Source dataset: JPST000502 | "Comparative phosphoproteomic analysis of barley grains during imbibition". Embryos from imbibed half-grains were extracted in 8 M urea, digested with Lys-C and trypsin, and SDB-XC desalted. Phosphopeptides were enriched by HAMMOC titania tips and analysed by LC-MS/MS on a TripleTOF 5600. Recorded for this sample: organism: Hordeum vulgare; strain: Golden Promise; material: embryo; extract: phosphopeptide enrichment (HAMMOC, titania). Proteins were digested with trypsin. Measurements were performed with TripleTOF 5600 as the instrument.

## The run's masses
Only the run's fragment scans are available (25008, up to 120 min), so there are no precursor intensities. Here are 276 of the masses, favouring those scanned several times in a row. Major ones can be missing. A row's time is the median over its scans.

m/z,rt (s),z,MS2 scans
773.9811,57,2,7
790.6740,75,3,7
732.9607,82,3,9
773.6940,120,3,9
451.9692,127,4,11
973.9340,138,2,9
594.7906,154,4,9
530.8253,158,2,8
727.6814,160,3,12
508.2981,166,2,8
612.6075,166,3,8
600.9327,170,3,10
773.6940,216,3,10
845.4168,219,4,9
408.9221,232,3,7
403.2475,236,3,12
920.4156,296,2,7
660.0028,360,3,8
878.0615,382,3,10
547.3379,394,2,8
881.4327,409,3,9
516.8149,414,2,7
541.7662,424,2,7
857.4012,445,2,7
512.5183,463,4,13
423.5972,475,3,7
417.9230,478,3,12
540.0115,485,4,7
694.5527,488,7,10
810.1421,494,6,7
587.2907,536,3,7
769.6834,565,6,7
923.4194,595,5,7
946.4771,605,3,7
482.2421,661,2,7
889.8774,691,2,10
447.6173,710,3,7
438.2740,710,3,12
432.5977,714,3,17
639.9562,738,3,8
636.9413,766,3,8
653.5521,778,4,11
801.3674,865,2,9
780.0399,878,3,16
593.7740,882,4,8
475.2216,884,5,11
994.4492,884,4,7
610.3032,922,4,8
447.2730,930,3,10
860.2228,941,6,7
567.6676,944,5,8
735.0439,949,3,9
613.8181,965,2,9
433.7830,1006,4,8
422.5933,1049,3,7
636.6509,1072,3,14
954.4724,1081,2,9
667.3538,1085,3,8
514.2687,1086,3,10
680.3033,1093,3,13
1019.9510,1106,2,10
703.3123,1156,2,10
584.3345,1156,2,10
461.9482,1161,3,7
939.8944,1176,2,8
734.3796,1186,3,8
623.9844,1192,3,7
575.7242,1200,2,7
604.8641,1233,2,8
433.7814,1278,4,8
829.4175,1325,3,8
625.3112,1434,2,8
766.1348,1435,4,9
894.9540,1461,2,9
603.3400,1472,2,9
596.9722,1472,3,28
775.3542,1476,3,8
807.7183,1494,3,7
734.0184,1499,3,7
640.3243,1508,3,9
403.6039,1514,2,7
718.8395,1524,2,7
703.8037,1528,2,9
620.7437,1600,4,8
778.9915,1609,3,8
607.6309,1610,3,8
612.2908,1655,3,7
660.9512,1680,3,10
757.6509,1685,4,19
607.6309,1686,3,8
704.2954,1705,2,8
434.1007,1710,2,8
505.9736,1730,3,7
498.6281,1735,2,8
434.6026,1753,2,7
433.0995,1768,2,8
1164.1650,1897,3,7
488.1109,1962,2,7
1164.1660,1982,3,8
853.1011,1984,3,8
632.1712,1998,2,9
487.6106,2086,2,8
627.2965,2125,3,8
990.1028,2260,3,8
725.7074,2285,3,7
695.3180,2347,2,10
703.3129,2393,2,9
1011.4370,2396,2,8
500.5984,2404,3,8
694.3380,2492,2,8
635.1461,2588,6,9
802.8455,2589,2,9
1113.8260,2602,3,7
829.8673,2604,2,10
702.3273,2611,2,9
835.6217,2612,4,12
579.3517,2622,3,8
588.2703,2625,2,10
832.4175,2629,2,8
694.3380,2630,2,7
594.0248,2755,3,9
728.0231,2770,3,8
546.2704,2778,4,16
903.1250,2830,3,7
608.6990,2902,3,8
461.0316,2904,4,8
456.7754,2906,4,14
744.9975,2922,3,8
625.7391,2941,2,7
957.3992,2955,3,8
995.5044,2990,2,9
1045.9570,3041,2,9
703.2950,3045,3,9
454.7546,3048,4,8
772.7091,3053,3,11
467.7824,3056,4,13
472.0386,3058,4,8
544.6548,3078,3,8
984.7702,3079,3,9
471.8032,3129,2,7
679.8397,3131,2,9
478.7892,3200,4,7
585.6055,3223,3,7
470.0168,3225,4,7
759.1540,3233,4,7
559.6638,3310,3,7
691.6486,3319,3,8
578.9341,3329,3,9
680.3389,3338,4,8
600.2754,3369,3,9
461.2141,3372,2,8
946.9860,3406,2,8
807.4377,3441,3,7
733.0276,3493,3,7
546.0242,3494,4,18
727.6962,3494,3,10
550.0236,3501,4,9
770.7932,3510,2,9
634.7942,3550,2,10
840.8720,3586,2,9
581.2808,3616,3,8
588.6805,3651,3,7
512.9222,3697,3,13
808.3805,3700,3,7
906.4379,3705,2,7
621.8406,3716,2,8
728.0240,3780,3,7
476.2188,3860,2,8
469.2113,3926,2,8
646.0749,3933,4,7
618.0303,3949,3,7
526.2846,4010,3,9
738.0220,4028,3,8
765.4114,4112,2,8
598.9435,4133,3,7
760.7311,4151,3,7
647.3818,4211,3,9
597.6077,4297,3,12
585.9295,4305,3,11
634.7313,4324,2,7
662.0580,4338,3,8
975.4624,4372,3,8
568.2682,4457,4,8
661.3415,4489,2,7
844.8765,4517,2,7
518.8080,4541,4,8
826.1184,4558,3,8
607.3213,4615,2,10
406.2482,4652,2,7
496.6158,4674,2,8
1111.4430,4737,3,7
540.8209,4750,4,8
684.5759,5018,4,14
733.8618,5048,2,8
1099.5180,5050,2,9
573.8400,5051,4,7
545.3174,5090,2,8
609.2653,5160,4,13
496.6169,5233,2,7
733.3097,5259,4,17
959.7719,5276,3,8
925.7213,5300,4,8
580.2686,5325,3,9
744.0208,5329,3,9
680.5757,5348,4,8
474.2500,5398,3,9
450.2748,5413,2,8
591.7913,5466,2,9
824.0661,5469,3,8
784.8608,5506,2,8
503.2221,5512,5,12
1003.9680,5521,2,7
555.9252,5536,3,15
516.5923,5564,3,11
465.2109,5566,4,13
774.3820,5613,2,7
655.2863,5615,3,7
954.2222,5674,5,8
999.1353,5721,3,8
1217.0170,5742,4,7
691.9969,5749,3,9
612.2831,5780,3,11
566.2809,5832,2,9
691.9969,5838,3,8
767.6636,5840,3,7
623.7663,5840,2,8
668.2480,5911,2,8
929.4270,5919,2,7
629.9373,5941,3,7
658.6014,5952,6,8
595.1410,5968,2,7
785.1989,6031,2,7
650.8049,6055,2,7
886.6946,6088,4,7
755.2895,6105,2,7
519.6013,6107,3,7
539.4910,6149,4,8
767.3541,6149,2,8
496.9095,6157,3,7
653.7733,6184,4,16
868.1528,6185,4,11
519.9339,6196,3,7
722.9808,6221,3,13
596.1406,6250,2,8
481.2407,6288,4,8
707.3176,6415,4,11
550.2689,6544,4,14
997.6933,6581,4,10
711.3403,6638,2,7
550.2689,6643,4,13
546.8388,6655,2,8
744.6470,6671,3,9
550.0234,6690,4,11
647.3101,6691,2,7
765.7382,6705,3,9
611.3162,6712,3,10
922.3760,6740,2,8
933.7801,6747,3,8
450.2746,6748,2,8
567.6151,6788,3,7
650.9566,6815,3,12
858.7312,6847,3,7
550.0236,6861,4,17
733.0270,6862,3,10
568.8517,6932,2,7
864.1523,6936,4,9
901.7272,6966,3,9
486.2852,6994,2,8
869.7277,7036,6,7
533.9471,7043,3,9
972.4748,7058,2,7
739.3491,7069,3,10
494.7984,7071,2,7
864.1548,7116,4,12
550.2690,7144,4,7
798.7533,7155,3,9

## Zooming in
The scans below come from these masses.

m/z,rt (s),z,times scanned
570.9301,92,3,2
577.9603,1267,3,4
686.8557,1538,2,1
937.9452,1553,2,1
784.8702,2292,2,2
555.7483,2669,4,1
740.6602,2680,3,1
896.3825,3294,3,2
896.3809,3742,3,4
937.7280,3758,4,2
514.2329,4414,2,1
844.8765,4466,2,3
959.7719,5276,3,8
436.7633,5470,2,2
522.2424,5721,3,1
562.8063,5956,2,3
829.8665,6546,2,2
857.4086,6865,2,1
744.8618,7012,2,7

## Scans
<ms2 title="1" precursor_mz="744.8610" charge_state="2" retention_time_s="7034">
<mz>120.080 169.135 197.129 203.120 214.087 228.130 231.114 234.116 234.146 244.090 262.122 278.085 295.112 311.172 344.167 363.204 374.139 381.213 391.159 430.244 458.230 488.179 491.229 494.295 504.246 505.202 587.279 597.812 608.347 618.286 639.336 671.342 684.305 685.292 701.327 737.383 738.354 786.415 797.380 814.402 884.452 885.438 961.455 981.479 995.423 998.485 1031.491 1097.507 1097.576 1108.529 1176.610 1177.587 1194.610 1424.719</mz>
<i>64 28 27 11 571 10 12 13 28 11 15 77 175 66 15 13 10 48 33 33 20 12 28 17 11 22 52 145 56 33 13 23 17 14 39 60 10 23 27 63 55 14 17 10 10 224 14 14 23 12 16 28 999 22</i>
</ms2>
Best candidate: no reliable match

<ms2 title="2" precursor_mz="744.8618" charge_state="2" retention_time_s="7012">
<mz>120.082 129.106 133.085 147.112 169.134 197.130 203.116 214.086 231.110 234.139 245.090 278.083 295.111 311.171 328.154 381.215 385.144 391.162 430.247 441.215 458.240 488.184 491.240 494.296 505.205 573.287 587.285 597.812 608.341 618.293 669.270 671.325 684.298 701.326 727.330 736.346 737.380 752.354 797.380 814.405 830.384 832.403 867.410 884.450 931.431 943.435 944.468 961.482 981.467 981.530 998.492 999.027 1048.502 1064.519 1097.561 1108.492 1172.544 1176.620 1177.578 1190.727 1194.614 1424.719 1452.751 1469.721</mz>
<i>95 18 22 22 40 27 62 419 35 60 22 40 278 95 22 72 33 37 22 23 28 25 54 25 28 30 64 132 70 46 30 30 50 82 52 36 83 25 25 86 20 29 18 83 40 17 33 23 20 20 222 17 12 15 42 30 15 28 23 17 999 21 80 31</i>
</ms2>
Best candidate: FM(ox)PVNFENIFSK [confident, 98%]
Assigned peaks: 147.11 y1 | 381.22 y3 | 494.30 y4 | 608.34 y5 | 737.38 y6 | 884.45 y7 | 998.49 y8 | 1097.56 y9 | 1194.61 y10 | 597.81 y10++ | 671.33 y11++ | 295.11 b2 | 981.47 y8-NH3 | 1177.58 y10-NH3 | 931.43 b8-CH4SO | 736.35 precursor-NH3++ | 169.13 int(PV-CO) | 197.13 int(PV) | 311.17 int(PVN) | 391.16 int(NFE) | 458.24 int(PVNF) | 505.21 int(NFEN) | 587.29 int(PVNFE) | 701.33 int(PVNFEN) | 120.08 imm(F)

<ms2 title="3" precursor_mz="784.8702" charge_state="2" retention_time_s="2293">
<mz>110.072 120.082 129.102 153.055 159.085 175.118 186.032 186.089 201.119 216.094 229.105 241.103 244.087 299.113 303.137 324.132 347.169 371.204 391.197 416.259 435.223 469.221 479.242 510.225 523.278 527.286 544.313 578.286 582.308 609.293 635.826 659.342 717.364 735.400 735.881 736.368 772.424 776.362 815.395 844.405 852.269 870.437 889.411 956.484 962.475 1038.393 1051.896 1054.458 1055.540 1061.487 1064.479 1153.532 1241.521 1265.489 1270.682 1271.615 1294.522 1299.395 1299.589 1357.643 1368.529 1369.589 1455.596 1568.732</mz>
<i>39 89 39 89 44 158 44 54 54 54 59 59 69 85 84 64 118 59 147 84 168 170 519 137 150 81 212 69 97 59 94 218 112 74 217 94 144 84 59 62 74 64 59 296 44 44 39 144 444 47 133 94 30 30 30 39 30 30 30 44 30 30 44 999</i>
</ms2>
Best candidate: ISSQVS(ph)DLDQQLR [confident, 99%]
Assigned peaks: 175.12 y1 | 416.26 y3 | 544.31 y4 | 659.34 y5 | 772.42 y6 | 1054.46 y8 | 1153.53 y9 | 201.12 b2 | 527.29 y4-NH3 | 870.44 y7-NH3 | 435.22 y7-H2O++ | 956.48 y8-H3PO4 | 1055.54 y9-H3PO4 | 635.83 y11-H3PO4++ | 1357.64 y12-H3PO4 | 735.88 precursor-H3PO4++ | 776.36 precursor-NH3++ | 1568.73 precursor

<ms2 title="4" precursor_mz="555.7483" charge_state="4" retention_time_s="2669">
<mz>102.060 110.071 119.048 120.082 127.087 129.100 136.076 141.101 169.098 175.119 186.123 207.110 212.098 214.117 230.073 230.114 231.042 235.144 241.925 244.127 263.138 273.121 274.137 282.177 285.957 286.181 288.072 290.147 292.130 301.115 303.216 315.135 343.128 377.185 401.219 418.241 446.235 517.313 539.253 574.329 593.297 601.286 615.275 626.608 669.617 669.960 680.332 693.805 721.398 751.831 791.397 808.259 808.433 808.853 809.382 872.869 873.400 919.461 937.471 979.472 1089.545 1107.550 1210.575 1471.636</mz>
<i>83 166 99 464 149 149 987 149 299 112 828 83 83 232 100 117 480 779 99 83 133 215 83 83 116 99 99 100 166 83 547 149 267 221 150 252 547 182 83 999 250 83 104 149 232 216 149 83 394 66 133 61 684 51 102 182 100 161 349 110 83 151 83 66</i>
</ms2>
Best candidate: NVYVNDC(gsh)GLESFGVDRK [likely, 80%]
Assigned peaks: 303.22 y2 | 418.24 y3 | 517.31 y4 | 574.33 y5 | 721.40 y6 | 808.43 y7 | 937.47 y8 | 872.87 y13++ | 615.28 y14+++ | 669.62 y15+++ | 214.12 b2 | 377.19 b3 | 401.22 y3-NH3 | 791.40 y7-NH3 | 919.46 y8-H2O | 186.12 a2 | 235.14 int(VY-CO) | 263.14 int(VY) | 292.13 int(SFG) | 120.08 imm(F) | 136.08 imm(Y)

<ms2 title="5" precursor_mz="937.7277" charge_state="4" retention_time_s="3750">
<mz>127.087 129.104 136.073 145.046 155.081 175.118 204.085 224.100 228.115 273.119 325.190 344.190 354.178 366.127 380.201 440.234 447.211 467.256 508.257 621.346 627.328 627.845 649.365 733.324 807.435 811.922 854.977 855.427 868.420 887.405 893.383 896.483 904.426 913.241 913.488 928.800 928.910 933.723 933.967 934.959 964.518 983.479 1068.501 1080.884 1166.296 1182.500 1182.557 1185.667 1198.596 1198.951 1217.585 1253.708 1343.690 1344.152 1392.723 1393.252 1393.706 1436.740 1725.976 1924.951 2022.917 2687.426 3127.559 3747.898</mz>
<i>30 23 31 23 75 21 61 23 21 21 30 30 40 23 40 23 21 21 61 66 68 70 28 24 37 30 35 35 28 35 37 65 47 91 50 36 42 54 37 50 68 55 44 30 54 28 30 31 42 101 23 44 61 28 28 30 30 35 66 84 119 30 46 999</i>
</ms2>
Best candidate: GPPQQINTKPPLLNNLGSASNVSS(ph)PIAVNSERPDR [likely, 65%] / GPPQQINTKPPLLNNLGSASNVS(ph)SPIAVNSERPDR [unlikely, 20%]
Too few site-determining ions to place the modification firmly.
Assigned peaks (first sequence): 175.12 y1 | 627.33 y11++ | 904.43 y16++ | 2022.92 y19 | 1068.50 y20++ | 1182.56 y22++ | 1344.15 y25++ | 928.80 y26+++ | 3127.56 y29 | 1080.88 y30+++ | 1198.60 y33+++ | 155.08 b2 | 508.26 b5 | 621.35 b6 | 964.52 b9 | 1725.98 b16 | 273.12 y2-NH3 | 811.92 y15-H3PO4++ | 855.43 y16-H3PO4++ | 1924.95 y19-H3PO4 | 1343.69 y26-H3PO4++ | 1253.71 b12-H2O | 627.85 b12-NH3++ | 854.98 b16-NH3++ | 127.09 a2 | 913.24 precursor-H3PO4++++ | 3747.90 precursor | 344.19 int(NTK) | 354.18 int(PQQ) | 649.37 int(PPLLNN) | 913.49 precursor-H3PO4++++ isotope

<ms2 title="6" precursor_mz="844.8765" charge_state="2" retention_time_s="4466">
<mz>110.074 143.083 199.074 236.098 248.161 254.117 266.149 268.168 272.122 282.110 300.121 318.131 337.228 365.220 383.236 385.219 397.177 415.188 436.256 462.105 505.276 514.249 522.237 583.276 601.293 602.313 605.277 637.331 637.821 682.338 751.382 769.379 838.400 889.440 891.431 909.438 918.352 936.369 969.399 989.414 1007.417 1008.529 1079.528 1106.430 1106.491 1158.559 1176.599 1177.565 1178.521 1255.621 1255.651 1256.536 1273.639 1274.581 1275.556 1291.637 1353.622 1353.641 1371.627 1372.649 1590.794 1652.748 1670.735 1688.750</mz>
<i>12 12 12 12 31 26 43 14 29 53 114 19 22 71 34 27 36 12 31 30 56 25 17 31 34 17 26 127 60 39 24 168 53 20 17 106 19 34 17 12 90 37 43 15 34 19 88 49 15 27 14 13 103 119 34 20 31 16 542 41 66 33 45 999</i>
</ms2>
Best candidate: (ac)-SSTPPAVAS(ph)PASEHTK [confident, 99%]
Assigned peaks: 248.16 y2 | 385.22 y3 | 601.29 y5 | 769.38 y7 | 936.37 y8 | 1007.42 y9 | 1106.49 y10 | 1274.58 y12 | 1371.63 y13 | 318.13 b3 | 415.19 b4 | 583.28 b6 | 682.34 b7 | 751.38 y7-H2O | 838.40 y8-H3PO4 | 909.44 y9-H3PO4 | 989.41 y9-H2O | 1008.53 y10-H3PO4 | 1079.53 y11-H3PO4 | 1176.60 y12-H3PO4 | 1273.64 y13-H3PO4 | 1353.62 y13-H2O | 637.33 y13-H3PO4++ | 199.07 b2-H2O | 300.12 b3-H2O | 397.18 b4-H2O | 1688.75 precursor | 266.15 int(PPA) | 268.17 int(PAV) | 365.22 int(PPAV) | 436.26 int(PPAVA) | 110.07 imm(H)

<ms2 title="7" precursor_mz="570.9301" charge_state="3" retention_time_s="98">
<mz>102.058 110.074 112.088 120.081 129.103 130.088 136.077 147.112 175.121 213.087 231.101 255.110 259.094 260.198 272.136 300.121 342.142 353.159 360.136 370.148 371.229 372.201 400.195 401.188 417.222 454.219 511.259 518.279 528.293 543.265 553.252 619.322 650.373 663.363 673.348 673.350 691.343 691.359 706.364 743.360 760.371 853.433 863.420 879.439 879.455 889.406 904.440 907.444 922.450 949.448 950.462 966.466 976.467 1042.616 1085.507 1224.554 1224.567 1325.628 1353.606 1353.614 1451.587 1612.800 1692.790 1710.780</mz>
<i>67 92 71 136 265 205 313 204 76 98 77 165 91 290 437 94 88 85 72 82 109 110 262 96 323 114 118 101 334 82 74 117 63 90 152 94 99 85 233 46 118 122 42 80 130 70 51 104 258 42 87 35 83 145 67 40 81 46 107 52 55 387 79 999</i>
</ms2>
Best candidate: RDQKYS(ph)FSTEELK [confident, 99%]
Assigned peaks: 147.11 y1 | 260.20 y2 | 518.28 y4 | 706.36 y6 | 853.43 y7 | 272.14 b2 | 400.20 b3 | 528.29 b4 | 691.36 b5 | 1451.59 b11 | 129.10 y1-H2O | 130.09 y1-NH3 | 371.23 y3-H2O | 922.45 y8-H3PO4 | 543.27 y9-H3PO4++ | 255.11 b2-NH3 | 511.26 b4-NH3 | 673.35 b5-H2O | 760.37 b6-H3PO4 | 907.44 b7-H3PO4 | 1224.57 b10-H3PO4 | 1353.61 b11-H3PO4 | 372.20 a3 | 663.36 a5 | 1710.78 precursor | 259.09 int(EE) | 112.09 imm(R-NH3) | 120.08 imm(F) | 136.08 imm(Y)

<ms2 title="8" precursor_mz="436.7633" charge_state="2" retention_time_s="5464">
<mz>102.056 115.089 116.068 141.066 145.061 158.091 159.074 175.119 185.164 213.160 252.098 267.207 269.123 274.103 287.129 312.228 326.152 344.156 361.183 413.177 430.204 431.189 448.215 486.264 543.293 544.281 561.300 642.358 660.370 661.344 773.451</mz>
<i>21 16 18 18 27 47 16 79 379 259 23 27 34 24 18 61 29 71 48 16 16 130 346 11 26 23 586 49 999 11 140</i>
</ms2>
Best candidate: VLVISGER [confident, 99%]
Assigned peaks: 175.12 y1 | 361.18 y3 | 448.22 y4 | 561.30 y5 | 660.37 y6 | 773.45 y7 | 213.16 b2 | 312.23 b3 | 158.09 y1-NH3 | 344.16 y3-NH3 | 430.20 y4-H2O | 431.19 y4-NH3 | 543.29 y5-H2O | 642.36 y6-H2O | 185.16 a2 | 145.06 int(SG) | 274.10 int(SGE) | 102.06 imm(E)

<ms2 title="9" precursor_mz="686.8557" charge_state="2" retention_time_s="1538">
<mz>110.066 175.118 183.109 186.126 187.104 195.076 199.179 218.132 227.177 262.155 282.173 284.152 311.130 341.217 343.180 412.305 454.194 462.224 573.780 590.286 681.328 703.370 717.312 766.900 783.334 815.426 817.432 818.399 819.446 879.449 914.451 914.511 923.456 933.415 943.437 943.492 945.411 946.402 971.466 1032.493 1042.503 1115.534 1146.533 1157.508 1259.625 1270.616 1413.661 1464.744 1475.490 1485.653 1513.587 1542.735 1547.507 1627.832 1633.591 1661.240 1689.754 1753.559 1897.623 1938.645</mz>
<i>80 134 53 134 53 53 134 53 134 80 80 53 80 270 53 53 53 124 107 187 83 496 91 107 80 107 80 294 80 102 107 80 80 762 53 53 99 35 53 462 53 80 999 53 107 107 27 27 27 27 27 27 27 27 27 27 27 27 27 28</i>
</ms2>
Best candidate: IINVDDIQEASR [confident, 99%]
Assigned peaks: 175.12 y1 | 262.16 y2 | 462.22 y4 | 590.29 y5 | 703.37 y6 | 818.40 y7 | 933.42 y8 | 1032.49 y9 | 1146.53 y10 | 573.78 y10++ | 1259.63 y11 | 227.18 b2 | 341.22 b3 | 343.18 y6-H2O++ | 199.18 a2

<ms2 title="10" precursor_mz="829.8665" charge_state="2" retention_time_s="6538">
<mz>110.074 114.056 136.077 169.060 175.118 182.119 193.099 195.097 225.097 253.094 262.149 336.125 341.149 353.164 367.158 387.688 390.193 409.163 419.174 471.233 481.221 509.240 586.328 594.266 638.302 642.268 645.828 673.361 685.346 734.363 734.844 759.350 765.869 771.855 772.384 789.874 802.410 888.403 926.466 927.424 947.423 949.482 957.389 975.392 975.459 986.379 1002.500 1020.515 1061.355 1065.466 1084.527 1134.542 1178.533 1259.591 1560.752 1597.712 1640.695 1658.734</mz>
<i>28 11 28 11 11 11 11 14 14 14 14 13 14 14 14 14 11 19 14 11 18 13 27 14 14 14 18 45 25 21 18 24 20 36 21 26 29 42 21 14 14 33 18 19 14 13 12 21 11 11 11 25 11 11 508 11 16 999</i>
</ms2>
Best candidate: S(ph)NSRNAFESPNLSR [possible, 60%] / SNS(ph)RNAFESPNLSR [unlikely, 25%]
Too few site-determining ions to place the modification firmly.
Assigned peaks (first sequence): 175.12 y1 | 262.15 y2 | 586.33 y5 | 673.36 y6 | 802.41 y7 | 949.48 y8 | 1020.52 y9 | 1134.54 y10 | 645.83 y11++ | 986.38 b8 | 1002.50 y9-H2O | 759.35 b7-H3PO4 | 888.40 b8-H3PO4

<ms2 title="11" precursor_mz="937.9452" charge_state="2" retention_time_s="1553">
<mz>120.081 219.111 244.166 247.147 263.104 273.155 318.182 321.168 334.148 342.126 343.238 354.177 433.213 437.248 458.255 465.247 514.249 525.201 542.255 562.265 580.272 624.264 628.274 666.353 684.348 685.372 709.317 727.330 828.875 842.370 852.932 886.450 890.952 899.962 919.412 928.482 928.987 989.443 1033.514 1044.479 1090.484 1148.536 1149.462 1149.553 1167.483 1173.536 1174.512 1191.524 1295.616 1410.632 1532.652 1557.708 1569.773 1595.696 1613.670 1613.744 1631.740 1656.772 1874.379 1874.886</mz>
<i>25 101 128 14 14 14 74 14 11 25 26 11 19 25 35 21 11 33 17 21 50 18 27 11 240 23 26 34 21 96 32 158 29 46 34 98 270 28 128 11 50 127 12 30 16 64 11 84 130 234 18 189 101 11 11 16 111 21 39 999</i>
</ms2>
Best candidate: FAVFDFDFTTPEDVPK [confident, 99%]
Assigned peaks: 244.17 y2 | 343.24 y3 | 458.26 y4 | 684.35 y6 | 886.45 y8 | 1033.51 y9 | 1148.54 y10 | 1295.62 y11 | 1410.63 y12 | 1557.71 y13 | 1656.77 y14 | 219.11 b2 | 318.18 b3 | 465.25 b4 | 580.27 b5 | 842.37 b7 | 989.44 b8 | 1090.48 b9 | 1191.52 b10 | 1532.65 b13 | 1631.74 b14 | 666.35 y6-H2O | 562.27 b5-H2O | 1173.54 b10-H2O | 1613.74 b14-H2O | 1874.89 precursor | 263.10 int(FD) | 342.13 int(PED) | 120.08 imm(F)

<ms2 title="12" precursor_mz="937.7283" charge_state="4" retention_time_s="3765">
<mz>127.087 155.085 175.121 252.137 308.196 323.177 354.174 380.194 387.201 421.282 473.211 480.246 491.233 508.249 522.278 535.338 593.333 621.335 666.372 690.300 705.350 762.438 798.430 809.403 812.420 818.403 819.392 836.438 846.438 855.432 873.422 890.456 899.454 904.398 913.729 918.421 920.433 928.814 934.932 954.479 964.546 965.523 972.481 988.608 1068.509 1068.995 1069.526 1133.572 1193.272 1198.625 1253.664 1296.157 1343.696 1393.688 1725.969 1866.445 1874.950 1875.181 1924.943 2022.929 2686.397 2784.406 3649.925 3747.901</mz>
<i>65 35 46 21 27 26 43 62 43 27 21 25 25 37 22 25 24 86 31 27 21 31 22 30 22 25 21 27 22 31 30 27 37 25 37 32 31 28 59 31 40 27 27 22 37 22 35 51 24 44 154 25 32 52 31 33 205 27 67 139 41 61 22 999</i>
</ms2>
Best candidate: GPPQQINTKPPLLNNLGSASNVSS(ph)PIAVNSERPDR [possible, 55%] / GPPQQINTKPPLLNNLGSAS(ph)NVSSPIAVNSERPDR [unlikely, 25%] / GPPQQINTKPPLLNNLGSASNVS(ph)SPIAVNSERPDR [unlikely, 15%]
Too few site-determining ions to place the modification firmly.
Assigned peaks (first sequence): 175.12 y1 | 387.20 y3 | 873.42 y7 | 972.48 y8 | 1253.66 y11 | 2022.93 y19 | 1068.51 y20++ | 2784.41 y26 | 1198.63 y33+++ | 155.09 b2 | 252.14 b3 | 380.19 b4 | 508.25 b5 | 621.34 b6 | 836.44 b8 | 1725.97 b16 | 954.48 y8-H2O | 705.35 y13-H3PO4++ | 855.43 y16-H3PO4++ | 1924.94 y19-H3PO4 | 1133.57 y22-H3PO4++ | 2686.40 y26-H3PO4 | 1343.70 y26-H3PO4++ | 491.23 b5-NH3 | 818.40 b8-H2O | 819.39 b8-NH3 | 522.28 b10-H2O++ | 798.43 b15-NH3++ | 127.09 a2 | 3747.90 precursor | 308.20 int(PPL) | 421.28 int(PPLL)

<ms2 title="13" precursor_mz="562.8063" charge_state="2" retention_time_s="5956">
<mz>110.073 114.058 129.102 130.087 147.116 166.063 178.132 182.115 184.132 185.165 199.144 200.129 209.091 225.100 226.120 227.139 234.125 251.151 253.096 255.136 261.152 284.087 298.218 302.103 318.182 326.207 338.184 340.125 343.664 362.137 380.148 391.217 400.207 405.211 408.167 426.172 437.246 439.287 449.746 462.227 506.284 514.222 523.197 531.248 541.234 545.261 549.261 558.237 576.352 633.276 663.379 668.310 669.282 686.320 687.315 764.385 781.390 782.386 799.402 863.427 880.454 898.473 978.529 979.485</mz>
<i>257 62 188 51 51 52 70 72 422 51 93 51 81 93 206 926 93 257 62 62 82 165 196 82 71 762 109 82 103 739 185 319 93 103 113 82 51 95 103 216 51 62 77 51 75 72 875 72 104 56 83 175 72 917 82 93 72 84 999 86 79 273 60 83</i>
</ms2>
Best candidate: (ac)-ALVLHSGSGNK [confident, 99%]
Assigned peaks: 147.12 y1 | 261.15 y2 | 318.18 y3 | 405.21 y4 | 462.23 y5 | 549.26 y6 | 686.32 y7 | 343.66 y7++ | 799.40 y8 | 400.21 y8++ | 898.47 y9 | 449.75 y9++ | 506.28 y10++ | 227.14 b2 | 326.21 b3 | 439.29 b4 | 576.35 b5 | 663.38 b6 | 129.10 y1-H2O | 130.09 y1-NH3 | 531.25 y6-H2O | 668.31 y7-H2O | 669.28 y7-NH3 | 781.39 y8-H2O | 782.39 y8-NH3 | 880.45 y9-H2O | 199.14 a2 | 298.22 a3 | 251.15 int(LH) | 338.18 int(LHS) | 110.07 imm(H)

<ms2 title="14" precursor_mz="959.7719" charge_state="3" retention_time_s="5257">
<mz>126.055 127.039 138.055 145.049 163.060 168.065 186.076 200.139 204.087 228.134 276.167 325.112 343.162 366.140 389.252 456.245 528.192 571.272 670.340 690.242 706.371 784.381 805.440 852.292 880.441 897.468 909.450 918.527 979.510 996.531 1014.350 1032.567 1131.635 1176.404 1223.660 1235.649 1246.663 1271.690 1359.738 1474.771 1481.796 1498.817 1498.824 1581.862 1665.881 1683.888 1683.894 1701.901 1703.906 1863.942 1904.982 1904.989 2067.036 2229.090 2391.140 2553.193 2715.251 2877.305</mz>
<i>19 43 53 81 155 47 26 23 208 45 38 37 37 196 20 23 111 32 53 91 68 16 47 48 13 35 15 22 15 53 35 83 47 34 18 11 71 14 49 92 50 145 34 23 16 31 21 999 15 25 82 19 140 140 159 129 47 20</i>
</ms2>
Best candidate: NLDLDVNLVN(HexNAc2Hex6)ITR [probable, 90%]
Assigned peaks: 276.17 y2 | 389.25 y3 | 1271.69 y11 | 228.13 b2 | 343.16 b3 | 456.25 b4 | 571.27 b5 | 670.34 b6 | 784.38 b7 | 897.47 b8 | 996.53 b9 | 1223.66 b11 | 880.44 b8-NH3 | 979.51 b9-NH3 | 200.14 a2 | 138.06 ox HexNAc fragment | 168.07 ox HexNAc-2H2O | 186.08 ox HexNAc-H2O | 204.09 ox HexNAc | 366.14 ox HexHexNAc | 528.19 ox Hex2HexNAc | 1498.82 Y0 | 1701.90 Y1 | 1904.98 Y2 | 2067.04 Y3 | 2229.09 Y4 | 2391.14 Y5 | 2877.31 precursor

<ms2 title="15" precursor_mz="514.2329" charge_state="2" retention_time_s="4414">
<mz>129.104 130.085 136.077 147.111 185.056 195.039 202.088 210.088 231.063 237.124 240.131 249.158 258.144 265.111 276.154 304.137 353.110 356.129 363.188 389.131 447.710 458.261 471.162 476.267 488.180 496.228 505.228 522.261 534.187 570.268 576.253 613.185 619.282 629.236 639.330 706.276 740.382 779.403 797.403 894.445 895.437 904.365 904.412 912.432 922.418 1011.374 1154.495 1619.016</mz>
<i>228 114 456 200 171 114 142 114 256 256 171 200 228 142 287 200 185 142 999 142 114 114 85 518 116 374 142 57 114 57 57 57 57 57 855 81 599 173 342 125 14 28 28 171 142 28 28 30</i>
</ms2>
Best candidate: DN(deam)GTYLSEK [confident, 99%]
Assigned peaks: 147.11 y1 | 276.15 y2 | 363.19 y3 | 476.27 y4 | 639.33 y5 | 740.38 y6 | 797.40 y7 | 912.43 y8 | 231.06 b2 | 389.13 b4 | 129.10 y1-H2O | 130.09 y1-NH3 | 258.14 y2-H2O | 458.26 y4-H2O | 779.40 y7-H2O | 447.71 y8-H2O++ | 534.19 b5-H2O | 505.23 precursor-H2O++ | 136.08 imm(Y)

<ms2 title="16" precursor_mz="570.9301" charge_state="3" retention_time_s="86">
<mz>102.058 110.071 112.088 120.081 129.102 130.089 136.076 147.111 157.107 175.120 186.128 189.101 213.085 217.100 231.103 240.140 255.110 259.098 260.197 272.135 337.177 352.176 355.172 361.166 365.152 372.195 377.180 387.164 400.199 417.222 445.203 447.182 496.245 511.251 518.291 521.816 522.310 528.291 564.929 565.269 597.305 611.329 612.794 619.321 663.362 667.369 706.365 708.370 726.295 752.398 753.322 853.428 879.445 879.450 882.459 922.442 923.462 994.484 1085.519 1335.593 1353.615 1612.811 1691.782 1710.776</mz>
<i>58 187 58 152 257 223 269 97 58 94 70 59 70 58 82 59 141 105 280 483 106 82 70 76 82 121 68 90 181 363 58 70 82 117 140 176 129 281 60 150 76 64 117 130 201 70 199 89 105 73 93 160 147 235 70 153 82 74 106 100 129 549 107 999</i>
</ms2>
The same precursor as scan 7 and at about the same time. Recurring here: that scan's b2, b3, b4, y1, y2, y4, y6 and y7.
Best candidate: RDQKYS(ph)FSTEELK [confident, 98%]
Assigned peaks: 147.11 y1 | 260.20 y2 | 518.29 y4 | 619.32 y5 | 706.37 y6 | 853.43 y7 | 272.14 b2 | 400.20 b3 | 528.29 b4 | 726.30 b11++ | 129.10 y1-H2O | 130.09 y1-NH3 | 922.44 y8-H3PO4 | 1085.52 y9-H3PO4 | 255.11 b2-NH3 | 337.18 b5-H2O++ | 994.48 b8-H3PO4 | 612.79 b10-H3PO4++ | 1353.62 b11-H3PO4 | 372.20 a3 | 564.93 precursor-H2O+++ | 1710.78 precursor | 112.09 imm(R-NH3) | 120.08 imm(F) | 136.08 imm(Y)

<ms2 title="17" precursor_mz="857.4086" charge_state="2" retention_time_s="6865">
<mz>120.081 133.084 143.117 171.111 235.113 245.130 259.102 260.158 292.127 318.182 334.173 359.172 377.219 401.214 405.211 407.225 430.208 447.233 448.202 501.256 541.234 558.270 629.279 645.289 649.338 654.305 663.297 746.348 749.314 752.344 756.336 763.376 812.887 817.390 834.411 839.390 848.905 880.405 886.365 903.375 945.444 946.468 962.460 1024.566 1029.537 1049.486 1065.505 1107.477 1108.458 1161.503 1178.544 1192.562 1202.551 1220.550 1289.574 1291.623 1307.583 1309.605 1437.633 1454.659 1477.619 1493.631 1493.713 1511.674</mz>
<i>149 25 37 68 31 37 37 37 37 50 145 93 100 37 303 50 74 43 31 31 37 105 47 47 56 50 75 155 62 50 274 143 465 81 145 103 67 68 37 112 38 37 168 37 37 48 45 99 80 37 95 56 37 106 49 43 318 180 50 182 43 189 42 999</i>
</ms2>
Best candidate: LGYAPFNAQSEEFGIA [confident, 99%]
Assigned peaks: 260.16 y3 | 407.23 y4 | 752.34 y7 | 880.41 y8 | 1065.51 y10 | 1309.61 y12 | 171.11 b2 | 334.17 b3 | 405.21 b4 | 649.34 b6 | 763.38 b7 | 834.41 b8 | 962.46 b9 | 1049.49 b10 | 1178.54 b11 | 1307.58 b12 | 1454.66 b13 | 1511.67 b14 | 746.35 b7-NH3 | 817.39 b8-NH3 | 945.44 b9-NH3 | 1161.50 b11-NH3 | 1289.57 b12-H2O | 1437.63 b13-NH3 | 143.12 a2 | 377.22 a4 | 848.91 precursor-NH3++ | 245.13 int(PF) | 292.13 int(GYA) | 318.18 int(FGI) | 359.17 int(PFN) | 430.21 int(APFN) | 120.08 imm(F)

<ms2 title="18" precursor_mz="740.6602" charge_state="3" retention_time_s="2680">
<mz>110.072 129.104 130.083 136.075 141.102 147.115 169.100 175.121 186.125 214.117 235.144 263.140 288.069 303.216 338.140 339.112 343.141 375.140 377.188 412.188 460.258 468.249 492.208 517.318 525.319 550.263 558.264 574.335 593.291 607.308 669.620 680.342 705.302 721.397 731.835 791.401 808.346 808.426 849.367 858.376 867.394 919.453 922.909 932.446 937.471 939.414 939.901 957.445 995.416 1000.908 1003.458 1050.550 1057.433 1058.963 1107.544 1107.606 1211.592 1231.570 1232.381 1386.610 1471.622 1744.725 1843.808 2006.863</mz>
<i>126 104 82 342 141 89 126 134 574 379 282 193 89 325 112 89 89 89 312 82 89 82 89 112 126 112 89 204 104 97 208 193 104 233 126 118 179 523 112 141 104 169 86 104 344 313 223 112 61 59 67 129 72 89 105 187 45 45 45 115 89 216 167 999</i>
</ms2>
Best candidate: NVYVNDC(gsh)GLESFGVDRK [probable, 85%]
Assigned peaks: 147.12 y1 | 303.22 y2 | 517.32 y4 | 574.34 y5 | 721.40 y6 | 808.43 y7 | 937.47 y8 | 1050.55 y9 | 1744.73 y13 | 1843.81 y14 | 2006.86 y15 | 214.12 b2 | 377.19 b3 | 129.10 y1-H2O | 791.40 y7-NH3 | 919.45 y8-H2O | 995.42 y15-NH3++ | 186.13 a2 | 235.14 int(VY-CO) | 263.14 int(VY) | 492.21 int(YVND) | 136.08 imm(Y)

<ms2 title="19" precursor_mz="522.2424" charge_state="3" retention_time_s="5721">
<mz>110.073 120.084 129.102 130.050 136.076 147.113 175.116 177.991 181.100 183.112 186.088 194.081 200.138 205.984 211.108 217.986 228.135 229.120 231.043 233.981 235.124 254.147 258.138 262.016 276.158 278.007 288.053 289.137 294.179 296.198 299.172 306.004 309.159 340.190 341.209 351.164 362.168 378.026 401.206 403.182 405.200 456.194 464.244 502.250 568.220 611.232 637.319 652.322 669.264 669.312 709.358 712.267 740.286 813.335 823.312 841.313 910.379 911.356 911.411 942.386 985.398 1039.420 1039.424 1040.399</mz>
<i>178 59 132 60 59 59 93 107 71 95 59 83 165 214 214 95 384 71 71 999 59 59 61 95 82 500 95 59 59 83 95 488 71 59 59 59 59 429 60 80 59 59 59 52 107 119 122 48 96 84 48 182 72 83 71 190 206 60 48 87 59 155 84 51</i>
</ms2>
Best candidate: LNIANPTTGC(gsh)QK [unlikely, 35%]
Assigned peaks: 147.11 y1 | 841.31 y5 | 1039.42 y7 | 228.14 b2 | 129.10 y1-H2O | 823.31 y5-H2O | 568.22 y8-H2O++ | 211.11 b2-NH3 | 200.14 a2

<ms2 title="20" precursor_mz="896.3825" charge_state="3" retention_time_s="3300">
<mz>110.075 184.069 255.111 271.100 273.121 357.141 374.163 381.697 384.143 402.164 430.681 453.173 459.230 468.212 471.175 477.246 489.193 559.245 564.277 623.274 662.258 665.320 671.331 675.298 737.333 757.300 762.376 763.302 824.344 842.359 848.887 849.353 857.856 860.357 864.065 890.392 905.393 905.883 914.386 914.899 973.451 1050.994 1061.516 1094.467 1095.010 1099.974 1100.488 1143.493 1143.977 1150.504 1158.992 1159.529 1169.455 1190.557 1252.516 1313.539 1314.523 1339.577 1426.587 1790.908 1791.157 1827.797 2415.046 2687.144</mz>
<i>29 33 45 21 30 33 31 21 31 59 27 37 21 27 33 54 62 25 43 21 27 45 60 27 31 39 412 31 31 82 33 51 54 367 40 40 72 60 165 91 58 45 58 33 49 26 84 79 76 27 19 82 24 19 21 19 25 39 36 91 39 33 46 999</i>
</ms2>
Best candidate: GGSAESPDSVHNNFEDALPTSGS(ph)FGK [likely, 80%] / GGSAESPDSVHNNFEDALPTS(ph)GSFGK [unlikely, 10%]
Too few site-determining ions to place the modification firmly.
Assigned peaks (first sequence): 662.26 y6 | 763.30 y7 | 860.36 y8 | 430.68 y8++ | 973.45 y9 | 1099.97 y20++ | 1143.49 y21++ | 2415.05 y22 | 273.12 b4 | 402.16 b5 | 489.19 b6 | 1252.52 b13 | 857.86 b17++ | 1827.80 b18 | 914.39 b18++ | 477.25 y5-H3PO4 | 564.28 y6-H3PO4 | 665.32 y7-H3PO4 | 762.38 y8-H3PO4 | 842.36 y8-H2O | 381.70 y8-H3PO4++ | 1061.52 y11-H3PO4 | 1190.56 y12-H3PO4 | 1050.99 y20-H3PO4++ | 184.07 b3-H2O | 255.11 b4-H2O | 471.18 b6-H2O | 849.35 b17-NH3++ | 905.39 b18-H2O++ | 905.88 b18-NH3++ | 890.39 precursor-H2O+++ | 2687.14 precursor

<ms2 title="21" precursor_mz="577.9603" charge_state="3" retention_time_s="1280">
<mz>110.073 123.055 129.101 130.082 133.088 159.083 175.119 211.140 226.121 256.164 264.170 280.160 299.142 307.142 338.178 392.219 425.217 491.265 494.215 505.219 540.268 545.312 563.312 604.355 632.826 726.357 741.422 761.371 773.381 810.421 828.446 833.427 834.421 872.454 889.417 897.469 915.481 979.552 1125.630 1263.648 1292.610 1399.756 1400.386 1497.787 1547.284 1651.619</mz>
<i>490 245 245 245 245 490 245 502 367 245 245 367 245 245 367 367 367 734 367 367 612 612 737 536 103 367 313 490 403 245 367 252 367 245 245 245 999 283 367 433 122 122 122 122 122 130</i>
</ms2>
Best candidate: LPAASS(ph)PLSSHLVSSAK [possible, 45%] / LPAASS(ph)PISSHIVSSAK [possible, 45%] / LPAAS(ph)SPLSSHLVSSAK [unlikely, 10%]
Assigned peaks (first sequence): 392.22 y4 | 604.36 y6 | 741.42 y7 | 828.45 y8 | 915.48 y9 | 1125.63 y11 | 563.31 y11++ | 1292.61 y12 | 761.37 y15++ | 211.14 b2 | 129.10 y1-H2O | 897.47 y9-H2O | 264.17 b3-H2O | 545.31 precursor-H3PO4+++ | 338.18 int(SHL) | 110.07 imm(H)

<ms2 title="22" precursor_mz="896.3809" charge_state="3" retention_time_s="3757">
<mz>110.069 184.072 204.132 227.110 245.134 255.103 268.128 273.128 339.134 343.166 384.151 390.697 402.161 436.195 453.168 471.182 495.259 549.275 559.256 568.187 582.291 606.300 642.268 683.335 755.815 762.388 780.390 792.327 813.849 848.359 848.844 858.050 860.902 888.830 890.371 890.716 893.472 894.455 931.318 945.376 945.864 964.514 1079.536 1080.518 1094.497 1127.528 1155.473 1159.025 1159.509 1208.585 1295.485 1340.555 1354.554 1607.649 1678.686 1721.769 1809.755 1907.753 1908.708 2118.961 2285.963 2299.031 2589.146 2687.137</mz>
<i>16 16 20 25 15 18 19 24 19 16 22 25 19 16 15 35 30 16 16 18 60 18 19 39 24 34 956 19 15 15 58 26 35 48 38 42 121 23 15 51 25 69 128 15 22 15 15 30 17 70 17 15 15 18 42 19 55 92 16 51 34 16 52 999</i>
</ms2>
Best candidate: GGSAES(ph)PDSVHNNFEDALPTSGSFGK [probable, 95%]
Assigned peaks: 204.13 y2 | 495.26 y5 | 582.29 y6 | 683.34 y7 | 780.39 y8 | 390.70 y8++ | 893.47 y9 | 964.51 y10 | 1079.54 y11 | 1208.59 y12 | 860.90 y16++ | 2118.96 y20 | 2285.96 y21 | 402.16 b5 | 1907.75 b18 | 762.39 y8-H2O | 1094.50 y21-H3PO4++ | 1159.03 y22-H3PO4++ | 184.07 b3-H2O | 384.15 b5-H2O | 471.18 b6-H3PO4 | 755.82 b15-H3PO4++ | 848.84 b17-H3PO4++ | 888.83 b17-H2O++ | 1809.76 b18-H3PO4 | 945.38 b18-H2O++ | 945.86 b18-NH3++ | 890.37 precursor-H2O+++ | 890.72 precursor-NH3+++ | 2687.14 precursor | 110.07 imm(H)

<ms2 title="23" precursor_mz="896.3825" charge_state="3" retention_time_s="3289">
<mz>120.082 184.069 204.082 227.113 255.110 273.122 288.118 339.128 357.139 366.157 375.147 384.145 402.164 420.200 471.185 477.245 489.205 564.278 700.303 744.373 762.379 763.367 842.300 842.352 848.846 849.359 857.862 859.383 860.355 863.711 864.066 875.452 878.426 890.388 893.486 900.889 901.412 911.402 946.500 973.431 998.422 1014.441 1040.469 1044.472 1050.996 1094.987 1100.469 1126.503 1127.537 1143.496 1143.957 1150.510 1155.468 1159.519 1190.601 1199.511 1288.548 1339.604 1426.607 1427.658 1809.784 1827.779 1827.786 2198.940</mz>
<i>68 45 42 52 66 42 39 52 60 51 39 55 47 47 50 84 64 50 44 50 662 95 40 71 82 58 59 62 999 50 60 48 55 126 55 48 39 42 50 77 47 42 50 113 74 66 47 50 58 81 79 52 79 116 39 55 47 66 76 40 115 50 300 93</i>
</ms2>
Best candidate: GGSAESPDSVHNNFEDALPTSGS(ph)FGK [likely, 80%] / GGSAESPDSVHNNFEDALPTS(ph)GSFGK [unlikely, 10%]
Too few site-determining ions to place the modification firmly.
Assigned peaks (first sequence): 288.12 y5++ | 860.36 y8 | 973.43 y9 | 1044.47 y10 | 1159.52 y11 | 1288.55 y12 | 900.89 y16++ | 2198.94 y20 | 1143.50 y21++ | 273.12 b4 | 402.16 b5 | 489.21 b6 | 700.30 b14++ | 857.86 b17++ | 1827.78 b18 | 477.25 y5-H3PO4 | 564.28 y6-H3PO4 | 762.38 y8-H3PO4 | 842.35 y8-H2O | 875.45 y9-H3PO4 | 946.50 y10-H3PO4 | 901.41 y17-H3PO4++ | 1051.00 y20-H3PO4++ | 1199.51 y22-NH3++ | 184.07 b3-H2O | 255.11 b4-H2O | 384.15 b5-H2O | 471.19 b6-H2O | 848.85 b17-H2O++ | 1809.78 b18-H2O | 863.71 precursor-H3PO4+++ | 890.39 precursor-H2O+++ | 120.08 imm(F)

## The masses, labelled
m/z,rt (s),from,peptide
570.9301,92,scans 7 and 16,RDQKYS(ph)FSTEELK
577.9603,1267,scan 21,LPAASS(ph)PLSSHLVSSAK (site uncertain)
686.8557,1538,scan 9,IINVDDIQEASR
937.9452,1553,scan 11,FAVFDFDFTTPEDVPK
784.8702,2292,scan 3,ISSQVS(ph)DLDQQLR
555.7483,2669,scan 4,NVYVNDC(gsh)GLESFGVDRK (uncertain)
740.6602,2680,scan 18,NVYVNDC(gsh)GLESFGVDRK
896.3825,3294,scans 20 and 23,GGSAESPDSVHNNFEDALPTSGS(ph)FGK (site uncertain)
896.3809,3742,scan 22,GGSAES(ph)PDSVHNNFEDALPTSGSFGK
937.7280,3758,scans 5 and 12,GPPQQINTKPPLLNNLGSASNVSS(ph)PIAVNSERPDR (site uncertain)
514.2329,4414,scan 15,DN(deam)GTYLSEK
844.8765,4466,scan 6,(ac)-SSTPPAVAS(ph)PASEHTK
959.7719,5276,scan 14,NLDLDVNLVN(HexNAc2Hex6)ITR
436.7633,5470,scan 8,VLVISGER
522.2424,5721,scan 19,LNIANPTTGC(gsh)QK (only a guess)
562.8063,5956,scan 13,(ac)-ALVLHSGSGNK
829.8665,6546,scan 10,S(ph)NSRNAFESPNLSR (site uncertain)
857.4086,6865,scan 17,LGYAPFNAQSEEFGIA
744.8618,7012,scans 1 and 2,FM(ox)PVNFENIFSK